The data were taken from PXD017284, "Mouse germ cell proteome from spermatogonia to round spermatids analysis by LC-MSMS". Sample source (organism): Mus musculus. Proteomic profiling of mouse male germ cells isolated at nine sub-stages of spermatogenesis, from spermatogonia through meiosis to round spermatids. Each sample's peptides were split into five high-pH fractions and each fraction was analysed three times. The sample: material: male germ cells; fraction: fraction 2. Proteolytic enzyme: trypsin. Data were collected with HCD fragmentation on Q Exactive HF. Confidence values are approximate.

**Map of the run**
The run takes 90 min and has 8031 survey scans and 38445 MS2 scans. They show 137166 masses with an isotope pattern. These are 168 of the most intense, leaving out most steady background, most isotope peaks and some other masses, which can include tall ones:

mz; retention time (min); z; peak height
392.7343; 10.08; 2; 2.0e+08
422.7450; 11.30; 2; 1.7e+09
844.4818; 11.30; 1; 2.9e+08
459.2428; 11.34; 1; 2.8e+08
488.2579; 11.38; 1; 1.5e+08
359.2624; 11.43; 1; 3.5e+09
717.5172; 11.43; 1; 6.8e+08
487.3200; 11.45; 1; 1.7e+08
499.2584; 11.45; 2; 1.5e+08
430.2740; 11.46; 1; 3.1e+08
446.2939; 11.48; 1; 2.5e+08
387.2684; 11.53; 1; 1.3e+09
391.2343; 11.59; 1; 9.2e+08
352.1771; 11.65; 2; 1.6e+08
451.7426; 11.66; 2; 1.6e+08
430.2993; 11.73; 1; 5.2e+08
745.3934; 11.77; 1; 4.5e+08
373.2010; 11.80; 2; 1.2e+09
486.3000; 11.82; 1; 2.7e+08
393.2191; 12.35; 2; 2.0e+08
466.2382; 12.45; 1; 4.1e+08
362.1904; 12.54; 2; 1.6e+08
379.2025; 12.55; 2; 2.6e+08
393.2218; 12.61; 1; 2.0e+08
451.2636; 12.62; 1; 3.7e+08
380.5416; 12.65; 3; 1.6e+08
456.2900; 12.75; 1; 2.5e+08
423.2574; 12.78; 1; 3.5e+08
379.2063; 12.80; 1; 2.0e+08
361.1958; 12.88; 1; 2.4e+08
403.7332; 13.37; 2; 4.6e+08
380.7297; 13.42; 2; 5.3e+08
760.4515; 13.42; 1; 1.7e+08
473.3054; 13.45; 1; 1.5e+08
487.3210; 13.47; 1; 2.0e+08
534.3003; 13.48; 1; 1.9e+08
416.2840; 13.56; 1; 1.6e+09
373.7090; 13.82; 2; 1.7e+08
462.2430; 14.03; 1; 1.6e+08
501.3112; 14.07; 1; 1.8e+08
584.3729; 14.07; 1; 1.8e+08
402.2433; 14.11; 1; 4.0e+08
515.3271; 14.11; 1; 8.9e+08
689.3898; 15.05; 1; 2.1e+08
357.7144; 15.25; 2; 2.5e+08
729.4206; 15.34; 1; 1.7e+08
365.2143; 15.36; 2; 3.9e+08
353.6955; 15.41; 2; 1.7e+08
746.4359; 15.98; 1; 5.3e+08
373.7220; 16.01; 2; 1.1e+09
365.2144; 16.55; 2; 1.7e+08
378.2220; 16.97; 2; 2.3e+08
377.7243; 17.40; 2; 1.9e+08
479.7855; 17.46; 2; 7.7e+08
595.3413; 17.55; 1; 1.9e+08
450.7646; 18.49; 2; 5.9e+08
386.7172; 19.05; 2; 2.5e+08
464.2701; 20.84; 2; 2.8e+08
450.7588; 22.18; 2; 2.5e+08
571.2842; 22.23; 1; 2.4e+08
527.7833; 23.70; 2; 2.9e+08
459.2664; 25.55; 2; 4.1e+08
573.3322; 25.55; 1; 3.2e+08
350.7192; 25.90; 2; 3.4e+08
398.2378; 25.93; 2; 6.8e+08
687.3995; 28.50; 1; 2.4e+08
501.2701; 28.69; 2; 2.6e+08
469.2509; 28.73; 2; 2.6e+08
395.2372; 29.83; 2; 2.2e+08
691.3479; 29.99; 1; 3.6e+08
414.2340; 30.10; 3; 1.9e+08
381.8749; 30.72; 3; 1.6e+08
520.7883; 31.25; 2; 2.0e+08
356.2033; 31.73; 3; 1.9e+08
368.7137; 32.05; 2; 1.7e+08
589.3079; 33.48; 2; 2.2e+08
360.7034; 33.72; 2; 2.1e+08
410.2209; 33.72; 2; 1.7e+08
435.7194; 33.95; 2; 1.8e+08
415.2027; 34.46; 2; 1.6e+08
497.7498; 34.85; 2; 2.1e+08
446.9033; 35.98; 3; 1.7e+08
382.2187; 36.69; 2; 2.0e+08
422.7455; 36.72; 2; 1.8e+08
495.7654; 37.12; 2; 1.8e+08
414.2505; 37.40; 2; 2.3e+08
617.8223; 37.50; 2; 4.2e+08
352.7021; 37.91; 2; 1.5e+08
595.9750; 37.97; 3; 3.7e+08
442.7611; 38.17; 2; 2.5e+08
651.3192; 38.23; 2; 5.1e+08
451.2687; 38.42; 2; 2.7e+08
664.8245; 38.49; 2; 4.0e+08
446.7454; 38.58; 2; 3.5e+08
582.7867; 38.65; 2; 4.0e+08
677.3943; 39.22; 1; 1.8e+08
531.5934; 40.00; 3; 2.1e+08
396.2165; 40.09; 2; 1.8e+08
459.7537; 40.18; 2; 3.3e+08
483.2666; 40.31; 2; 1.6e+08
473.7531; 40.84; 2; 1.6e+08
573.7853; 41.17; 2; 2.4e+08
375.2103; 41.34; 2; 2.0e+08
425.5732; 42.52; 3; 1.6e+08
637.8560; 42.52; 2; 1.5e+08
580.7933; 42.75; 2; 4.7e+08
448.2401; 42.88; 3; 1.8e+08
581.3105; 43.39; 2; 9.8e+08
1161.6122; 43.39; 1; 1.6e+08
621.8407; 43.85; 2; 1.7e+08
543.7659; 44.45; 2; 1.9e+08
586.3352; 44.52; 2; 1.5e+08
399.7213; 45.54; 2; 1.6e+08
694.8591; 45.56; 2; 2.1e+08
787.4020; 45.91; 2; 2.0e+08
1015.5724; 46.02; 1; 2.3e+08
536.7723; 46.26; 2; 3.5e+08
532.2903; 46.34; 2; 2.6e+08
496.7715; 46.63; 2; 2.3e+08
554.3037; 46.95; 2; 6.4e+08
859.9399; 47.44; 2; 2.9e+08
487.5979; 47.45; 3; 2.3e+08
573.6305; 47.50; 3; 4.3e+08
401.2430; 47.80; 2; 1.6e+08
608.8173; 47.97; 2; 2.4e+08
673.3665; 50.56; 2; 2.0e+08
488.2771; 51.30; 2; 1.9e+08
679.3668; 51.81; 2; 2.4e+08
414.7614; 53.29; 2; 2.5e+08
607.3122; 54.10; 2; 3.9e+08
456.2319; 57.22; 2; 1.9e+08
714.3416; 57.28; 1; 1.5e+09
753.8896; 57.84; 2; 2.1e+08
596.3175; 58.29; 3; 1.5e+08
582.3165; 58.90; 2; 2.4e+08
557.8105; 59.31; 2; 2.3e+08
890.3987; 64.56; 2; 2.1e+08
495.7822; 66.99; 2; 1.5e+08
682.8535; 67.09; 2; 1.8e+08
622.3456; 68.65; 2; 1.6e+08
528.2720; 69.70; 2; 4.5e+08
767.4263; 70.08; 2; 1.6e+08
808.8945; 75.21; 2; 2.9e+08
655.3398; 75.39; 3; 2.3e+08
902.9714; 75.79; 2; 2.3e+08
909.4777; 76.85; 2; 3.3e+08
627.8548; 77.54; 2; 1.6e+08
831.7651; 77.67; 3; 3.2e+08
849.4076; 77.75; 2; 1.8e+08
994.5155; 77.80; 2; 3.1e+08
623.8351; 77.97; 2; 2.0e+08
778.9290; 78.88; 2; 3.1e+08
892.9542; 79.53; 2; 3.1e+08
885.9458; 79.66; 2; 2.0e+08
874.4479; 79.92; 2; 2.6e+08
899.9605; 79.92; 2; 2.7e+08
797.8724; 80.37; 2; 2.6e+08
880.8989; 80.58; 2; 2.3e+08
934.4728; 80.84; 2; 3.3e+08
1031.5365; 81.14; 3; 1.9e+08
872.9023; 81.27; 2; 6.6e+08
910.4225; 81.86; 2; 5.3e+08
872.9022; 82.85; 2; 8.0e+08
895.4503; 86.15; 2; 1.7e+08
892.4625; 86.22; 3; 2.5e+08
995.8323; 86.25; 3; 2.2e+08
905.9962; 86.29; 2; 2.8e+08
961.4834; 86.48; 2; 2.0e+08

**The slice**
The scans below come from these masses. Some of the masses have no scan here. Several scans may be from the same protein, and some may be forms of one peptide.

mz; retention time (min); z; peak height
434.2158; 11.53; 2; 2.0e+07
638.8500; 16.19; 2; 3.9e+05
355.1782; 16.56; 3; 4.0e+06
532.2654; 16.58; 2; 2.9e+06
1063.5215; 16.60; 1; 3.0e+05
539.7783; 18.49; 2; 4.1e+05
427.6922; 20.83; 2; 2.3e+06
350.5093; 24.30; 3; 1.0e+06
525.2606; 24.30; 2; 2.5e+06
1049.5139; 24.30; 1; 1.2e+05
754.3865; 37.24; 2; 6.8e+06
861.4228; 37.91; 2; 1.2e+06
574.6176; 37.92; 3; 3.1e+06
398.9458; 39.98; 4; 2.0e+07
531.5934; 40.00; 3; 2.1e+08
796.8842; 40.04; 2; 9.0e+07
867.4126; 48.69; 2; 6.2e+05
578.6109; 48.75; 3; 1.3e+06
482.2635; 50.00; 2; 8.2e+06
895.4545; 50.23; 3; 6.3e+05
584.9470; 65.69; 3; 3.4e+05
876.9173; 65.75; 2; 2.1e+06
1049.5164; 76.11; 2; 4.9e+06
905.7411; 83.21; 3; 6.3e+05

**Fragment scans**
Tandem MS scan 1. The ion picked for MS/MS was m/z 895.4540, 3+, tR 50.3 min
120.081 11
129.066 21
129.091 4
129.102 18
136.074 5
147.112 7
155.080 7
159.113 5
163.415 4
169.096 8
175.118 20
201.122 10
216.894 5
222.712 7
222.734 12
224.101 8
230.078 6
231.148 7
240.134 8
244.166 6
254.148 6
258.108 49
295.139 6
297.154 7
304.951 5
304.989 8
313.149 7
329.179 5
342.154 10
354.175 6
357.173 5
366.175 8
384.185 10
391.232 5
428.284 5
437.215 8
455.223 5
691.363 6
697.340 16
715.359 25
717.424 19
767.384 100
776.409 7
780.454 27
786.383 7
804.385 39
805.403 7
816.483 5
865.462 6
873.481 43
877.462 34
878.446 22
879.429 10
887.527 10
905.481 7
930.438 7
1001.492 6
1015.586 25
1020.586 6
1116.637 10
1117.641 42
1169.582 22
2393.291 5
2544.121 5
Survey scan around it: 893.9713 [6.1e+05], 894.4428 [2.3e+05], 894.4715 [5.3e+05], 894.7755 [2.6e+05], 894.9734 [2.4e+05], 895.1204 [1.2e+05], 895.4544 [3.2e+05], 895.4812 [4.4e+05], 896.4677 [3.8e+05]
Proposed sequence: AGEVTSSEIHNSKDNVQAVQLLSTR selected as M+1 (confidence 90%)
Source protein: Cytoskeleton-associated protein 2 (Ckap2, Q3V1H1)
Fragment ions: 129.066 [b2], 175.118 [y1], 258.108 [b3], 329.179 [a4], 357.173 [b4], 717.424 [y6], 816.483 [y7], 887.527 [y8], 905.481 [y16++], 1015.586 [y9]

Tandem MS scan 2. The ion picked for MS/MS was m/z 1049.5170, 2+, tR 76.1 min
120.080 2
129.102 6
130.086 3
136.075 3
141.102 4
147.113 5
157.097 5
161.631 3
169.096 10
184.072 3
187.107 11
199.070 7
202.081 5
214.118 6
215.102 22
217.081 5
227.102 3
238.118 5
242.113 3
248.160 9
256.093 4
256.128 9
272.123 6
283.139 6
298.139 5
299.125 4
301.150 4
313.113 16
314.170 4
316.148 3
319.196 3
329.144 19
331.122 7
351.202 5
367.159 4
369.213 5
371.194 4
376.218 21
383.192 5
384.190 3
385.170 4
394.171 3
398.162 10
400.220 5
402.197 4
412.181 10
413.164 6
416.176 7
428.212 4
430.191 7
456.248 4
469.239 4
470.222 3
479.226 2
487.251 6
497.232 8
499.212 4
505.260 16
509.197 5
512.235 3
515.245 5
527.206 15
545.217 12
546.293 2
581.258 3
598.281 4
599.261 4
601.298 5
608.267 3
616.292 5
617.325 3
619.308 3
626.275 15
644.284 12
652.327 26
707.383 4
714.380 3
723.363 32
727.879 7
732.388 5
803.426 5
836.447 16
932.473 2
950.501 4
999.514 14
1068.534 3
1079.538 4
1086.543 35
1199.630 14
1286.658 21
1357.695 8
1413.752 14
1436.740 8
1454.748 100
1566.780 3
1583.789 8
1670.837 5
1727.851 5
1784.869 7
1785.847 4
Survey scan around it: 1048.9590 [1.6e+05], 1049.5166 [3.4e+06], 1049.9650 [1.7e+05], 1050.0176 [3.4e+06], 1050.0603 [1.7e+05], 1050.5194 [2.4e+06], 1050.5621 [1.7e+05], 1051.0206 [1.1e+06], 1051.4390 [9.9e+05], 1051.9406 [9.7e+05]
Proposed sequence: VDVGGSEPASLSYLAFEGATK (confidence 99%)
Source protein: Exosome complex component RRP40 (Exosc3, Q7TQK4)
Fragment ions: 120.080 [F immonium], 129.102 [y1-H2O], 130.086 [y1-NH3], 136.075 [Y immonium], 141.102 [internal PA-CO], 147.113 [y1], 157.097 [internal VG], 169.096 [internal PA], 184.072 [internal GGS-H2O], 187.107 [a2], 199.070 [internal SE-H2O], 202.081 [internal GGS], 214.118 [internal VGG], 215.102 [b2], 217.081 [internal SE], 227.102 [internal EP], 238.118 [internal PAS-H2O], 248.160 [y2], 256.128 [internal PAS], 272.123 [internal DVG], 298.139 [internal EPA], 301.150 [internal VGGS], 314.170 [b3], 319.196 [y3], 329.144 [internal DVGG], 331.122 [internal GGSE], 369.213 [internal PASL], 371.194 [b4], 376.218 [y4], 385.170 [internal SEPA], 400.220 [a5], 428.212 [b5], 487.251 [y5-H2O], 497.232 [b6-H2O], 505.260 [y5], 515.245 [b6], 616.292 [a7], 619.308 [internal PASLSY], 626.275 [b7-H2O], 644.284 [b7], 652.327 [y6], 723.363 [y7], 727.879 [y14++], 836.447 [y8], 999.514 [y9], 1068.534 [y10-H2O], 1086.543 [y10], 1199.630 [y11], 1286.658 [y12], 1357.695 [y13], 1436.740 [y14-H2O], 1454.748 [y14], 1583.789 [y15], 1727.851 [y17], 1784.869 [y18]

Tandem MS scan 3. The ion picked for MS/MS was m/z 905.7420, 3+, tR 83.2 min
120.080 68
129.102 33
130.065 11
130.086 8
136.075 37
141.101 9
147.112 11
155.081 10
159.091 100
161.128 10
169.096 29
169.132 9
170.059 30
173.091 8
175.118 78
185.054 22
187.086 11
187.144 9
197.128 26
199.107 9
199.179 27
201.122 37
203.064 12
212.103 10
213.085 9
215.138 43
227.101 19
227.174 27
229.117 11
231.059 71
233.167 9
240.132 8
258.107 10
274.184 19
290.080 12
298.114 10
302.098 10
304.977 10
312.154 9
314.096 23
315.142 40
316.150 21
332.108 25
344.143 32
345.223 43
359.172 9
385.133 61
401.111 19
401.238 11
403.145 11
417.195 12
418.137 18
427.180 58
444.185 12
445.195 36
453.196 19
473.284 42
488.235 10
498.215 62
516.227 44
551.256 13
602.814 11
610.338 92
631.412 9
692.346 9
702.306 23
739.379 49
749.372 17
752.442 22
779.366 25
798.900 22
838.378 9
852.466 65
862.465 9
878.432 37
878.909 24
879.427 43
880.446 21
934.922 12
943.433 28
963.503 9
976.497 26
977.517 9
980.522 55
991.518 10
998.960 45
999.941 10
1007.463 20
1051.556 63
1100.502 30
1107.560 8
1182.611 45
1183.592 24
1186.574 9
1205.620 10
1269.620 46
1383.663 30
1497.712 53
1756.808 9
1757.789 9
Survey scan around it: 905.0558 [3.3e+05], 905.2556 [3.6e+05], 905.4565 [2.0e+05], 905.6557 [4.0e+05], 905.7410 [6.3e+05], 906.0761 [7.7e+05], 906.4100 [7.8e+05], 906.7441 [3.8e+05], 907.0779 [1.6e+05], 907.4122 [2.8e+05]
Proposed sequence: N[Deamidated]DITAWQEC[Carbamidomethyl]VNNSMAQLEHQAVR (confidence 98%)
Source protein: Pre-mRNA-splicing factor SPF27 (Bcas2, Q9D287)
Fragment ions: 155.081 [internal TA-H2O], 159.091 [W immonium], 173.091 [internal TA], 175.118 [y1], 187.144 [internal IT-CO], 197.128 [internal IT-H2O], 201.122 [internal DI-CO], 203.064 [a2], 215.138 [internal IT], 229.117 [internal DI], 231.059 [b2], 258.107 [internal QE], 274.184 [y2], 290.080 [internal EC[Carbamidomethyl]], 315.142 [internal WQ], 316.150 [a3], 344.143 [b3], 345.223 [y3], 359.172 [internal TAW], 417.195 [a4], 418.137 [internal QEC[Carbamidomethyl]], 427.180 [b4-H2O], 444.185 [internal WQE], 445.195 [b4], 473.284 [y4], 488.235 [a5], 498.215 [b5-H2O], 516.227 [b5], 610.338 [y5], 692.346 [y12++], 702.306 [b6], 739.379 [y6], 749.372 [y13++], 798.900 [y14++], 852.466 [y7], 878.909 [y15++], 934.922 [y16-NH3++], 943.433 [y16++], 963.503 [y8-NH3], 980.522 [y8], 998.960 [y17-NH3++], 1007.463 [y17++], 1051.556 [y9], 1100.502 [y18++], 1182.611 [y10], 1269.620 [y11], 1383.663 [y12], 1497.712 [y13], 1756.808 [y15]

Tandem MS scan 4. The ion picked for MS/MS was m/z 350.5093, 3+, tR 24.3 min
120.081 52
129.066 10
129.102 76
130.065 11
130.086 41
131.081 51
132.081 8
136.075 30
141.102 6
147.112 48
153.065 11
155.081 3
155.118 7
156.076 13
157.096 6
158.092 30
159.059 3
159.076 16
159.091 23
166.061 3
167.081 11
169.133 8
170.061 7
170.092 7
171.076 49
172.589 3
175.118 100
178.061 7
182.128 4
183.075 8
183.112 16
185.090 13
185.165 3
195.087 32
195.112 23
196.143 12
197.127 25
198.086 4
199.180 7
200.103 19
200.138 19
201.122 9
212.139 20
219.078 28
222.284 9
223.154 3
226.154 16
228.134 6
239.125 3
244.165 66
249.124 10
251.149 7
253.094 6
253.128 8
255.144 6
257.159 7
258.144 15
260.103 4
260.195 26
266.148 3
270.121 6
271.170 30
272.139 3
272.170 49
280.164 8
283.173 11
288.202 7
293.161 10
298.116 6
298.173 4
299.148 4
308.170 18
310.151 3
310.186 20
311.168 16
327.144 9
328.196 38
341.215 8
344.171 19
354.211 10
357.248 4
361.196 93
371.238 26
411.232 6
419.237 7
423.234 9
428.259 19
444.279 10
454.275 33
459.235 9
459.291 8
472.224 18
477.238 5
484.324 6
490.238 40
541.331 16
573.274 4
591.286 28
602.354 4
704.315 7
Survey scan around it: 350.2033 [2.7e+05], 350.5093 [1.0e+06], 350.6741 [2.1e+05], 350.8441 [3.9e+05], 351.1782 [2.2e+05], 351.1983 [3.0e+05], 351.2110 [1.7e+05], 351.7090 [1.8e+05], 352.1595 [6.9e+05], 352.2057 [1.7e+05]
Proposed sequence: KAQMTEWR (confidence 99%)
Source protein: Cytoskeleton-associated protein 2 (Ckap2, Q3V1H1)
Fragment ions: 158.092 [y1-NH3], 159.091 [W immonium], 172.589 [y2-NH3++], 175.118 [y1], 182.128 [b2-H2O], 183.112 [b2-NH3], 200.138 [b2], 310.186 [b3-H2O], 311.168 [b3-NH3], 328.196 [b3], 344.171 [y2-NH3], 361.196 [y2], 459.235 [b4], 472.224 [y3-H2O], 490.238 [y3], 573.274 [y4-H2O], 591.286 [y4], 704.315 [y5-H2O]

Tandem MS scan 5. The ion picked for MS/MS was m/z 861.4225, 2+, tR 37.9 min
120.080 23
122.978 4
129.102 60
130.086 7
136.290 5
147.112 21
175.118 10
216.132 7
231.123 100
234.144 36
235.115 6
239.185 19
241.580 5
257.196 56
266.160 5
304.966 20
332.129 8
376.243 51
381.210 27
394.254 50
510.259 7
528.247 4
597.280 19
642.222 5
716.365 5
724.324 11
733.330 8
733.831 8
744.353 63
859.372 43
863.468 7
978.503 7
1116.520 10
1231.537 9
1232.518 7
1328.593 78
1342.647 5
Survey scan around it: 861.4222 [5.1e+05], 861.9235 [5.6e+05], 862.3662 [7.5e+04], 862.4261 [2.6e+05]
Proposed sequence: KKHPDASVN[Deamidated]FSEFSK (confidence 99%)
Source protein: High mobility group protein B1 (Hmgb1, P63158)
Fragment ions: 120.080 [F immonium], 129.102 [y1-H2O], 130.086 [y1-NH3], 147.112 [y1], 216.132 [y2-H2O], 234.144 [y2], 239.185 [b2-H2O], 257.196 [b2], 266.160 [internal KH], 376.243 [b3-H2O], 381.210 [y3], 394.254 [b3], 510.259 [y4], 597.280 [y5], 724.324 [y13-H2O++], 733.330 [y13++], 733.831 [y13++ M+1], 744.353 [y6], 859.372 [y7], 863.468 [b8], 978.503 [b9], 1116.520 [y10], 1231.537 [y11], 1328.593 [y12]

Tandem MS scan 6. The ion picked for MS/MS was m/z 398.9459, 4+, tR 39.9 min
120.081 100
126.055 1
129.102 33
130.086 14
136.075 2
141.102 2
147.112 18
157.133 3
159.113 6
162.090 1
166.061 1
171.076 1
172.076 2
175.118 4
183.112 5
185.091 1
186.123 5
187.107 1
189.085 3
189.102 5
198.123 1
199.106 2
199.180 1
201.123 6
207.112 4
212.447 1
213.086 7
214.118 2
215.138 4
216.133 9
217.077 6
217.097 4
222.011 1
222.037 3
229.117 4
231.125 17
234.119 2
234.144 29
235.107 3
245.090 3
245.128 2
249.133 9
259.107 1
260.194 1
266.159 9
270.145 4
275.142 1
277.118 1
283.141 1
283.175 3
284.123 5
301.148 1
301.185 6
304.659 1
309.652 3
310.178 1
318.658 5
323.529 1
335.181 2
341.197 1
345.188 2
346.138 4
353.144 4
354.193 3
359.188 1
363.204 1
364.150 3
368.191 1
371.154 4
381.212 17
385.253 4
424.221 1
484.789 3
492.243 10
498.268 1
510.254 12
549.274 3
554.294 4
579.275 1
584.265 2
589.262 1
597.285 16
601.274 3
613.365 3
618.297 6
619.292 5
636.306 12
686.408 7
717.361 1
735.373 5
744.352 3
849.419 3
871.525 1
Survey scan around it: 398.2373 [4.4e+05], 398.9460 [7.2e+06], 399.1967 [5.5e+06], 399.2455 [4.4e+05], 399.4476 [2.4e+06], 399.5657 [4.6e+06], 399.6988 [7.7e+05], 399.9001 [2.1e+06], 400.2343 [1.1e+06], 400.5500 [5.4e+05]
Relative to scan 5, the neutral mass is about 129.08 Da lighter. Recurring here: scan 5's y1, y2, y3, y4, y5 and y6. Moved by the same mass: scan 5's b9 to 849.419 (b8 here).
Proposed sequence: KHPDASVNFSEFSK (confidence 99%)
Source protein: High mobility group protein B1 (Hmgb1, P63158)
Fragment ions: 120.081 [F immonium], 129.102 [y1-H2O], 130.086 [y1-NH3], 147.112 [y1], 159.113 [internal SV-CO], 185.091 [internal PD-CO], 186.123 [internal VN-CO], 187.107 [internal SV], 207.112 [internal FS-CO], 213.086 [internal PD], 214.118 [internal VN], 216.133 [y2-H2O], 217.097 [internal FS-H2O], 234.144 [y2], 235.107 [internal FS], 249.133 [b2-NH3], 259.107 [internal EF-H2O], 266.159 [b2], 275.142 [b5++], 277.118 [internal EF], 283.141 [internal SVN-H2O], 284.123 [internal PDA], 301.148 [internal SVN], 309.652 [b6-H2O++], 318.658 [b6++], 346.138 [internal FSE-H2O], 359.188 [b7-H2O++], 363.204 [y3-H2O], 364.150 [internal FSE], 368.191 [b7++], 371.154 [internal PDAS], 381.212 [y3], 492.243 [y4-H2O], 510.254 [y4], 549.274 [b5], 579.275 [y5-H2O], 584.265 [internal PDASVN], 597.285 [y5], 618.297 [b6-H2O], 636.306 [b6], 717.361 [b7-H2O], 735.373 [b7], 744.352 [y6], 849.419 [b8]

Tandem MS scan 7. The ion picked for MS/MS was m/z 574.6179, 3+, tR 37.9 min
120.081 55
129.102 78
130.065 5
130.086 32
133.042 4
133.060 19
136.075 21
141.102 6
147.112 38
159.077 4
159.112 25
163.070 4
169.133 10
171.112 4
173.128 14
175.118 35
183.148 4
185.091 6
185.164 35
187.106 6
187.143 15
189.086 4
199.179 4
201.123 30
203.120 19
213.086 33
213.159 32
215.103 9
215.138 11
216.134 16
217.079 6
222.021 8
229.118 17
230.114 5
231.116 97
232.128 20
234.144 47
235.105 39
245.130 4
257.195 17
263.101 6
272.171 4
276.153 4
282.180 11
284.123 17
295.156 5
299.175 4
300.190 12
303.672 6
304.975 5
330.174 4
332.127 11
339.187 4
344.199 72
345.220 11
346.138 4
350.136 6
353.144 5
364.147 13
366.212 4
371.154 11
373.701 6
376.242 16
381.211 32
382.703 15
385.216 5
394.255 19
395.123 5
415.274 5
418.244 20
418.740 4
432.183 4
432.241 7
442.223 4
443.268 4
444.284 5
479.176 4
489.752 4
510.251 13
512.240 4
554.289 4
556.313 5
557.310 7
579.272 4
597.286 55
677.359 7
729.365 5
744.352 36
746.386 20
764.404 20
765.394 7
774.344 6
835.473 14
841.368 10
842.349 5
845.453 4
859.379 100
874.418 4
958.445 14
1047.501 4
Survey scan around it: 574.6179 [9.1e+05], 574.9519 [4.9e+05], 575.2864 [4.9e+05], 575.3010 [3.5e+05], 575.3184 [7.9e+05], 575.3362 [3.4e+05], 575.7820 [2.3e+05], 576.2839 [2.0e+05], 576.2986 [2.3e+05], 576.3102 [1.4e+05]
The same neutral mass as scan 5, in a different charge state and at about the same time. The peaks in common include scan 5's b3, y1, y2, y3, y4, y5, y6 and y7.
Proposed sequence: KKHPDASVN[Deamidated]FSEFSK (confidence 99%)
Source protein: High mobility group protein B1 (Hmgb1, P63158)
Fragment ions: 120.081 [F immonium], 129.102 [b2++], 130.086 [y1-NH3], 147.112 [y1], 159.077 [internal AS], 159.112 [internal SV-CO], 185.091 [internal PD-CO], 187.106 [internal SV], 189.086 [internal SE-CO], 213.086 [internal PD], 215.103 [internal VN[Deamidated]], 216.134 [y2-H2O], 217.079 [internal SE], 234.144 [y2], 235.105 [internal FS], 257.195 [b2], 263.101 [internal N[Deamidated]F], 284.123 [internal PDA], 295.156 [b5-NH3++], 303.672 [b5++], 339.187 [b6++], 346.138 [internal FSE-H2O], 350.136 [internal N[Deamidated]FS], 364.147 [internal FSE], 371.154 [internal PDAS], 373.701 [b7-H2O++], 376.242 [b3-H2O], 381.211 [y3], 382.703 [b7++], 394.255 [b3], 432.241 [b8++], 479.176 [internal N[Deamidated]FSE], 489.752 [b9++], 510.251 [y4], 554.289 [b10-H2O++], 579.272 [y5-H2O], 597.286 [y5], 744.352 [y6], 746.386 [b7-H2O], 764.404 [b7], 841.368 [y7-H2O], 842.349 [y7-NH3], 845.453 [b8-H2O], 859.379 [y7], 958.445 [y8]

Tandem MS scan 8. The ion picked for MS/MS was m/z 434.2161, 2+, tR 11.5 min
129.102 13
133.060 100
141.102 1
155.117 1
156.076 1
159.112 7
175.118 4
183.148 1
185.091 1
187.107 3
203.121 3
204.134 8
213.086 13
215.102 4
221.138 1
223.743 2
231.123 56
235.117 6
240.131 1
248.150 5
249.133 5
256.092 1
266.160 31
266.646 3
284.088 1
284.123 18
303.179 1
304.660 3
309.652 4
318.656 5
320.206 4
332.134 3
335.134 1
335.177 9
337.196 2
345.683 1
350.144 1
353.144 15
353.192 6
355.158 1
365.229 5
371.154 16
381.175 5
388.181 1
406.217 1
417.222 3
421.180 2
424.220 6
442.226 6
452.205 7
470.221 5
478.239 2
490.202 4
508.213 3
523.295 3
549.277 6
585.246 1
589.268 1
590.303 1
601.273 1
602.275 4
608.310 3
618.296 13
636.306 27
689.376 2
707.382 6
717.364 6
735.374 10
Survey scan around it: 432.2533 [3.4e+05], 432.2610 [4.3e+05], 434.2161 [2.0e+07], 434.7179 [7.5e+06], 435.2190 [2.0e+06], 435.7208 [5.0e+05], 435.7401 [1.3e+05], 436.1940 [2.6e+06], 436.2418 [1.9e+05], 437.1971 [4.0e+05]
Compared with scan 6, this peptide measures about 725.34 Da lighter. Shared peaks include that scan's b2, b5, b6, b6++ and b7.
Proposed sequence: KHPDASVN (confidence 98%)
Source protein: High mobility group protein B1 (Hmgb1, P63158)
Fragment ions: 133.060 [y1], 159.112 [internal SV-CO], 185.091 [internal PD-CO], 187.107 [internal SV], 213.086 [internal PD], 215.102 [y2-NH3], 235.117 [internal HP], 248.150 [b2-H2O], 249.133 [b2-NH3], 266.160 [b2], 284.123 [internal PDA], 309.652 [b6-H2O++], 318.656 [b6++], 350.144 [internal HPD], 371.154 [internal PDAS], 421.180 [internal HPDA], 470.221 [internal PDASV], 478.239 [b4], 549.277 [b5], 585.246 [y6-NH3], 602.275 [y6], 608.310 [a6], 618.296 [b6-H2O], 636.306 [b6], 707.382 [a7], 717.364 [b7-H2O], 735.374 [b7]

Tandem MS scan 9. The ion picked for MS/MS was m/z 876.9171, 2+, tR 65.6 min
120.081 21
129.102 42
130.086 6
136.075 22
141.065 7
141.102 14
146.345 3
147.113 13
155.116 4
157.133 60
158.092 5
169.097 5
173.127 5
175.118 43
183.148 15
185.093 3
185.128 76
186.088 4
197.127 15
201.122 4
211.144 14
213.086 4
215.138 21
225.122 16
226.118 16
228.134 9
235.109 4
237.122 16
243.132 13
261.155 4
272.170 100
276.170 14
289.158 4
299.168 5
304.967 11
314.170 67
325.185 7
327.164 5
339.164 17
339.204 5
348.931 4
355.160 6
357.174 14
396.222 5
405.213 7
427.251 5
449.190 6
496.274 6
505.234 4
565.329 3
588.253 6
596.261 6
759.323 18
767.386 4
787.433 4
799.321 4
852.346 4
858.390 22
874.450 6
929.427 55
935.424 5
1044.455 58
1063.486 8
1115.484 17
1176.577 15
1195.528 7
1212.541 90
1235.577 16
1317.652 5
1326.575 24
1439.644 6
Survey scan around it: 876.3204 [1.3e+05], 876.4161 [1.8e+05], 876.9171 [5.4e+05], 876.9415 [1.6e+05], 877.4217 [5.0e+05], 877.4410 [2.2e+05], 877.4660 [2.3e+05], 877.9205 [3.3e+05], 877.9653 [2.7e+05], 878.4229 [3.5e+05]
Proposed sequence: AIELNPAN[Deamidated]AVYFC[Carbamidomethyl]NR (confidence 99%)
Source protein: Small glutamine-rich tetratricopeptide repeat-containing protein alpha (Sgta, Q8BJU0)
Fragment ions: 120.081 [F immonium], 136.075 [Y immonium], 141.102 [internal PA-CO], 157.133 [a2], 158.092 [y1-NH3], 169.097 [internal PA], 175.118 [y1], 185.128 [b2], 215.138 [internal IE-CO], 225.122 [internal IE-H2O], 228.134 [internal LN], 243.132 [internal IE], 289.158 [y2], 314.170 [b3], 325.185 [internal LNP], 339.164 [internal ELN-H2O], 355.160 [internal PAN[Deamidated]A], 357.174 [internal ELN], 396.222 [internal LNPA], 427.251 [b4], 449.190 [y3], 596.261 [y4], 759.323 [y5], 858.390 [y6], 929.427 [y7], 1044.455 [y8], 1115.484 [y9], 1195.528 [y10-NH3], 1212.541 [y10], 1326.575 [y11]

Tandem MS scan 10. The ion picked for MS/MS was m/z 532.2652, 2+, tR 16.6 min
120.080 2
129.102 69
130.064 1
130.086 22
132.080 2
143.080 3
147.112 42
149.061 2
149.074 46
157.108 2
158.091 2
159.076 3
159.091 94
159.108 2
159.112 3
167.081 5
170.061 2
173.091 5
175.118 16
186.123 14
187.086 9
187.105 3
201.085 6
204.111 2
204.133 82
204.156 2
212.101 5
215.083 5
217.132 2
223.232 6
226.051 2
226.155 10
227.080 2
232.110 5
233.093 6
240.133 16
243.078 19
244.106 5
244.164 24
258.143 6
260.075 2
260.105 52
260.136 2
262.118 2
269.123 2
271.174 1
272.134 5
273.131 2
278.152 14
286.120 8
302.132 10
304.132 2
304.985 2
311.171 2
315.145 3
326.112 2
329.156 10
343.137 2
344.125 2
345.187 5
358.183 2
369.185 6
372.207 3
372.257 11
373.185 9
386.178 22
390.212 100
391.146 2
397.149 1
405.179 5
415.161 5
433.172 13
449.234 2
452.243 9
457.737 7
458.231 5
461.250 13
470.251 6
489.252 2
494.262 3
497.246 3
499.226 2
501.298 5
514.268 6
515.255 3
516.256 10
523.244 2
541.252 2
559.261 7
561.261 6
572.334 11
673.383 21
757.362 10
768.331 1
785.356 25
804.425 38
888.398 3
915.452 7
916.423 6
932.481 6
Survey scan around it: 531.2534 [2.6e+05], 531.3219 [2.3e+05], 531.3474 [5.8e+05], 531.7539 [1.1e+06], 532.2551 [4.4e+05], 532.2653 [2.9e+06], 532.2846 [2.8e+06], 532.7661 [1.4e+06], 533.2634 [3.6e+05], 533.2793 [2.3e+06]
Proposed sequence: MQMTAEKPK (confidence 99%)
Source protein: Cytoskeleton-associated protein 2 (Ckap2, Q3V1H1)
Fragment ions: 129.102 [y1-H2O], 130.086 [y1-NH3], 147.112 [y1], 226.155 [y2-H2O], 232.110 [a2], 243.078 [b2-NH3], 244.164 [y2], 260.105 [b2], 286.120 [internal MTA-H2O], 302.132 [internal TAE], 304.132 [internal MTA], 372.257 [y3], 391.146 [b3], 433.172 [internal MTAE], 457.737 [y8-H2O++], 458.231 [y8-NH3++], 501.298 [y4], 572.334 [y5], 673.383 [y6], 804.425 [y7], 915.452 [y8-NH3], 932.481 [y8]

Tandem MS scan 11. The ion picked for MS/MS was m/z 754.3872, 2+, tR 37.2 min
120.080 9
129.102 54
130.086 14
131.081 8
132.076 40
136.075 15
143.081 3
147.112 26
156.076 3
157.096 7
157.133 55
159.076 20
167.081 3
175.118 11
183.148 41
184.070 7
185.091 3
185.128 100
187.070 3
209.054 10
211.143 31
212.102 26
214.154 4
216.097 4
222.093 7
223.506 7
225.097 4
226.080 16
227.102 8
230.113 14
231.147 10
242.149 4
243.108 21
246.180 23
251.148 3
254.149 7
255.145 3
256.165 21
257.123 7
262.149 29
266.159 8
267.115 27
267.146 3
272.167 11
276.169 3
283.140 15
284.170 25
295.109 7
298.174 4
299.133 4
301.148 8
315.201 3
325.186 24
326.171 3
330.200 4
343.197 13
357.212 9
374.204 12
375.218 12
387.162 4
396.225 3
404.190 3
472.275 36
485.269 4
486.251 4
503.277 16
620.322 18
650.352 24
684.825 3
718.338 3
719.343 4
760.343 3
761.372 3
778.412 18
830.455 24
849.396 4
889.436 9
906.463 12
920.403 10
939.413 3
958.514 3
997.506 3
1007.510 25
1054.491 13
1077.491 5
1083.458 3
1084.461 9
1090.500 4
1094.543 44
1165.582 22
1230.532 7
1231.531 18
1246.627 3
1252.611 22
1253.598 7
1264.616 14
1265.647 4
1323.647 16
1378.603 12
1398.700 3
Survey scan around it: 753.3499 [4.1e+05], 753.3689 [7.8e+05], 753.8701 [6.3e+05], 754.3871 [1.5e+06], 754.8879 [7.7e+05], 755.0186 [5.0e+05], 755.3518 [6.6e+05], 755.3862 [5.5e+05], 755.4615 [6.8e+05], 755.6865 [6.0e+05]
Proposed sequence: LAASASTQQFQEVK (confidence 99%)
Source protein: Kinesin-like protein KIF20A (Kif20a, P97329)
Fragment ions: 120.080 [F immonium], 129.102 [y1-H2O], 130.086 [y1-NH3], 147.112 [y1], 157.133 [a2], 185.128 [b2], 212.102 [internal AAS-H2O], 230.113 [internal AAS], 246.180 [y2], 256.165 [b3], 301.148 [internal AASA], 315.201 [a4], 325.186 [b4-H2O], 343.197 [b4], 357.212 [y3-H2O], 375.218 [y3], 396.225 [b5-H2O], 404.190 [internal QQF], 485.269 [y4-H2O], 486.251 [y4-NH3], 503.277 [y4], 650.352 [y5], 761.372 [y6-NH3], 778.412 [y6], 889.436 [y7-NH3], 906.463 [y7], 1007.510 [y8], 1094.543 [y9], 1165.582 [y10], 1252.611 [y11], 1323.647 [y12]

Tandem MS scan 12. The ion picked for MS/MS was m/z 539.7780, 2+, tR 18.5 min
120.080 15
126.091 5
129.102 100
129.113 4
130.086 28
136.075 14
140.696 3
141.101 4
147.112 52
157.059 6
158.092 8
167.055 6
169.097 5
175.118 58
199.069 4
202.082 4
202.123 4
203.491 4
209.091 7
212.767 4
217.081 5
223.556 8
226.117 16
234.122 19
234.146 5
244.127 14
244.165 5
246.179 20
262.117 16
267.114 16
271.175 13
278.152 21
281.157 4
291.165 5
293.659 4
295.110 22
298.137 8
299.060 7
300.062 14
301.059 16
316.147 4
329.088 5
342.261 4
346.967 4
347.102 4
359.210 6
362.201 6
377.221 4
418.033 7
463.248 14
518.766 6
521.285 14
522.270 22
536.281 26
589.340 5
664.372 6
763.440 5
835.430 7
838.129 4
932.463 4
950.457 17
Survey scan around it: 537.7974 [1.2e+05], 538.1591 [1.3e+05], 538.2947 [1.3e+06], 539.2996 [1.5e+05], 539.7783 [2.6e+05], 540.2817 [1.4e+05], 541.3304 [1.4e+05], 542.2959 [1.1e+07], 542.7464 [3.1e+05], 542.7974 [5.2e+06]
Proposed sequence: KN[Deamidated]MQLTAGSK (confidence 99%)
Source protein: Pre-mRNA-splicing factor SPF27 (Bcas2, Q9D287)
Fragment ions: 129.102 [y1-H2O], 130.086 [y1-NH3], 147.112 [y1], 226.117 [b2-H2O], 234.146 [y2], 244.127 [b2], 291.165 [y3], 362.201 [y4], 463.248 [y5], 835.430 [y8], 950.457 [y9]

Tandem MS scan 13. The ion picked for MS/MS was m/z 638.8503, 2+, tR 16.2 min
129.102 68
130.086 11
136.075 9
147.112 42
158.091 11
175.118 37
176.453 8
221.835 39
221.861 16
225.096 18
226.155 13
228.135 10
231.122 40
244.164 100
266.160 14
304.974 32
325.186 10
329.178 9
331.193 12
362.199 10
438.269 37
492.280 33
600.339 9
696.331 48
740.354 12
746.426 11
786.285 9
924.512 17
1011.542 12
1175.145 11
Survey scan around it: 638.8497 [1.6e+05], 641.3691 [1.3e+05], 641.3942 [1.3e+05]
Proposed sequence: KHSPQVGPGLEK (confidence 90%)
Source protein: Kinesin-like protein KIF20A (Kif20a, P97329)
Fragment ions: 129.102 [y1-H2O], 130.086 [y1-NH3], 147.112 [y1], 266.160 [b2], 600.339 [y6], 924.512 [y9], 1011.542 [y10]

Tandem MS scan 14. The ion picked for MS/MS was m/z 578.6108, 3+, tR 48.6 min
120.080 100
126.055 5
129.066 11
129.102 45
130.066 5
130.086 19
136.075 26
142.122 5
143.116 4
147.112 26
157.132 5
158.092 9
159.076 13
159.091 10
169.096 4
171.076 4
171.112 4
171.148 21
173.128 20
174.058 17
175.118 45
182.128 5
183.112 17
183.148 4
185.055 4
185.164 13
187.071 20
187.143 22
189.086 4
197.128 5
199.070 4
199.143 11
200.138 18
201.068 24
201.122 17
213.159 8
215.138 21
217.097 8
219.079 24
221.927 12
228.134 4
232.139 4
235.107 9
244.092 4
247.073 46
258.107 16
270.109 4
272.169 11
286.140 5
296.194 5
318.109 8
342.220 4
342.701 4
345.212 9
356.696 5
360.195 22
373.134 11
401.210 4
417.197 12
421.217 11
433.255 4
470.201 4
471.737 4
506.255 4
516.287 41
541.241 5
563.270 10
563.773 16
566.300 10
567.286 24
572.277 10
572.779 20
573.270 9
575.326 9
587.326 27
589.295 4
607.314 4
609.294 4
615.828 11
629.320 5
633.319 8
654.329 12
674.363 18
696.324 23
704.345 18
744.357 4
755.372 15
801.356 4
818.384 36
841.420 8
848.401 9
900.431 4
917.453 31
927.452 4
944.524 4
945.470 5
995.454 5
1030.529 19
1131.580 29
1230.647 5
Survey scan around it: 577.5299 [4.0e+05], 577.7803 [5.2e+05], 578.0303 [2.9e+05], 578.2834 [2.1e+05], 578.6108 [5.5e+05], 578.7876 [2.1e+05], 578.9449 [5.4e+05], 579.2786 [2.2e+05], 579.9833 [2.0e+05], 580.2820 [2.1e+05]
Proposed sequence: MDAGEVTLVNHGSTFR (confidence 99%)
Source protein: Sentrin-specific protease 1 (Senp1, P59110)
Fragment ions: 120.080 [F immonium], 158.092 [y1-NH3], 175.118 [y1], 219.079 [a2], 244.092 [internal DAG], 247.073 [b2], 258.107 [internal AGE], 286.140 [internal GEV], 318.109 [b3], 373.134 [internal DAGE], 566.300 [y10++], 567.286 [y5], 607.314 [y11-NH3++], 615.828 [y11++], 704.345 [y6], 801.356 [y7-NH3], 818.384 [y7], 900.431 [y8-NH3], 917.453 [y8], 1030.529 [y9], 1131.580 [y10], 1230.647 [y11]

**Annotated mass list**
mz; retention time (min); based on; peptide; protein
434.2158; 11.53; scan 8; KHPDASVN; Hmgb1
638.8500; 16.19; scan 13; KHSPQVGPGLEK; Kif20a
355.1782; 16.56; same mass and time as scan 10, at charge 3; MQMTAEKPK; Ckap2
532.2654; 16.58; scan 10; MQMTAEKPK; Ckap2
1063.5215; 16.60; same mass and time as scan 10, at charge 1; MQMTAEKPK; Ckap2
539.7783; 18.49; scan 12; KN[Deamidated]MQLTAGSK; Bcas2
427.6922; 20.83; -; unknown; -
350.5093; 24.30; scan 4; KAQMTEWR; Ckap2
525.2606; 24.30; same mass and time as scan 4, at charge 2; KAQMTEWR; Ckap2
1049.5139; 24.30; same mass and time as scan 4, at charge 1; KAQMTEWR; Ckap2
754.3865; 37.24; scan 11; LAASASTQQFQEVK; Kif20a
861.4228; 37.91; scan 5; KKHPDASVN[Deamidated]FSEFSK; Hmgb1
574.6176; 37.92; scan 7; KKHPDASVN[Deamidated]FSEFSK; Hmgb1
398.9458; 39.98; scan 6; KHPDASVNFSEFSK; Hmgb1
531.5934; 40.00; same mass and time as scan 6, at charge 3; KHPDASVNFSEFSK; Hmgb1
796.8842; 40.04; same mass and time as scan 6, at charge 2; KHPDASVNFSEFSK; Hmgb1
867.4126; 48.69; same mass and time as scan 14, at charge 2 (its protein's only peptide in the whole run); MDAGEVTLVNHGSTFR; Senp1 (rests on one peptide)
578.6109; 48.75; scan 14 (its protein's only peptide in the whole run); MDAGEVTLVNHGSTFR; Senp1 (rests on one peptide)
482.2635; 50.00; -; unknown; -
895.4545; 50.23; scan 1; AGEVTSSEIHNSKDNVQAVQLLSTR selected as M+1; Ckap2
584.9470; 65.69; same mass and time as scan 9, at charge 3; AIELNPAN[Deamidated]AVYFC[Carbamidomethyl]NR; Sgta
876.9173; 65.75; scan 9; AIELNPAN[Deamidated]AVYFC[Carbamidomethyl]NR; Sgta
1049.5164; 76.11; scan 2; VDVGGSEPASLSYLAFEGATK; Exosc3
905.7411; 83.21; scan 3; N[Deamidated]DITAWQEC[Carbamidomethyl]VNNSMAQLEHQAVR; Bcas2

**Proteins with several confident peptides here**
- Scans 1, 4 and 10: 3 peptides of Cytoskeleton-associated protein 2 (Ckap2, Q3V1H1). These scans cover residues 107-131, 153-161 and 357-364 of its 664 residues.
- Scans 3 and 12: 2 peptides of Pre-mRNA-splicing factor SPF27 (Bcas2, Q9D287). These scans cover residues 98-120 and 168-177 of its 225 residues.
- Scans 5, 6, 7 and 8: 3 peptides of High mobility group protein B1 (Hmgb1, P63158). These scans cover residues 29-43 of its 215 residues.
- Scans 11 and 13: 2 peptides of Kinesin-like protein KIF20A (Kif20a, P97329). These scans cover residues 525-536 and 678-691 of its 887 residues.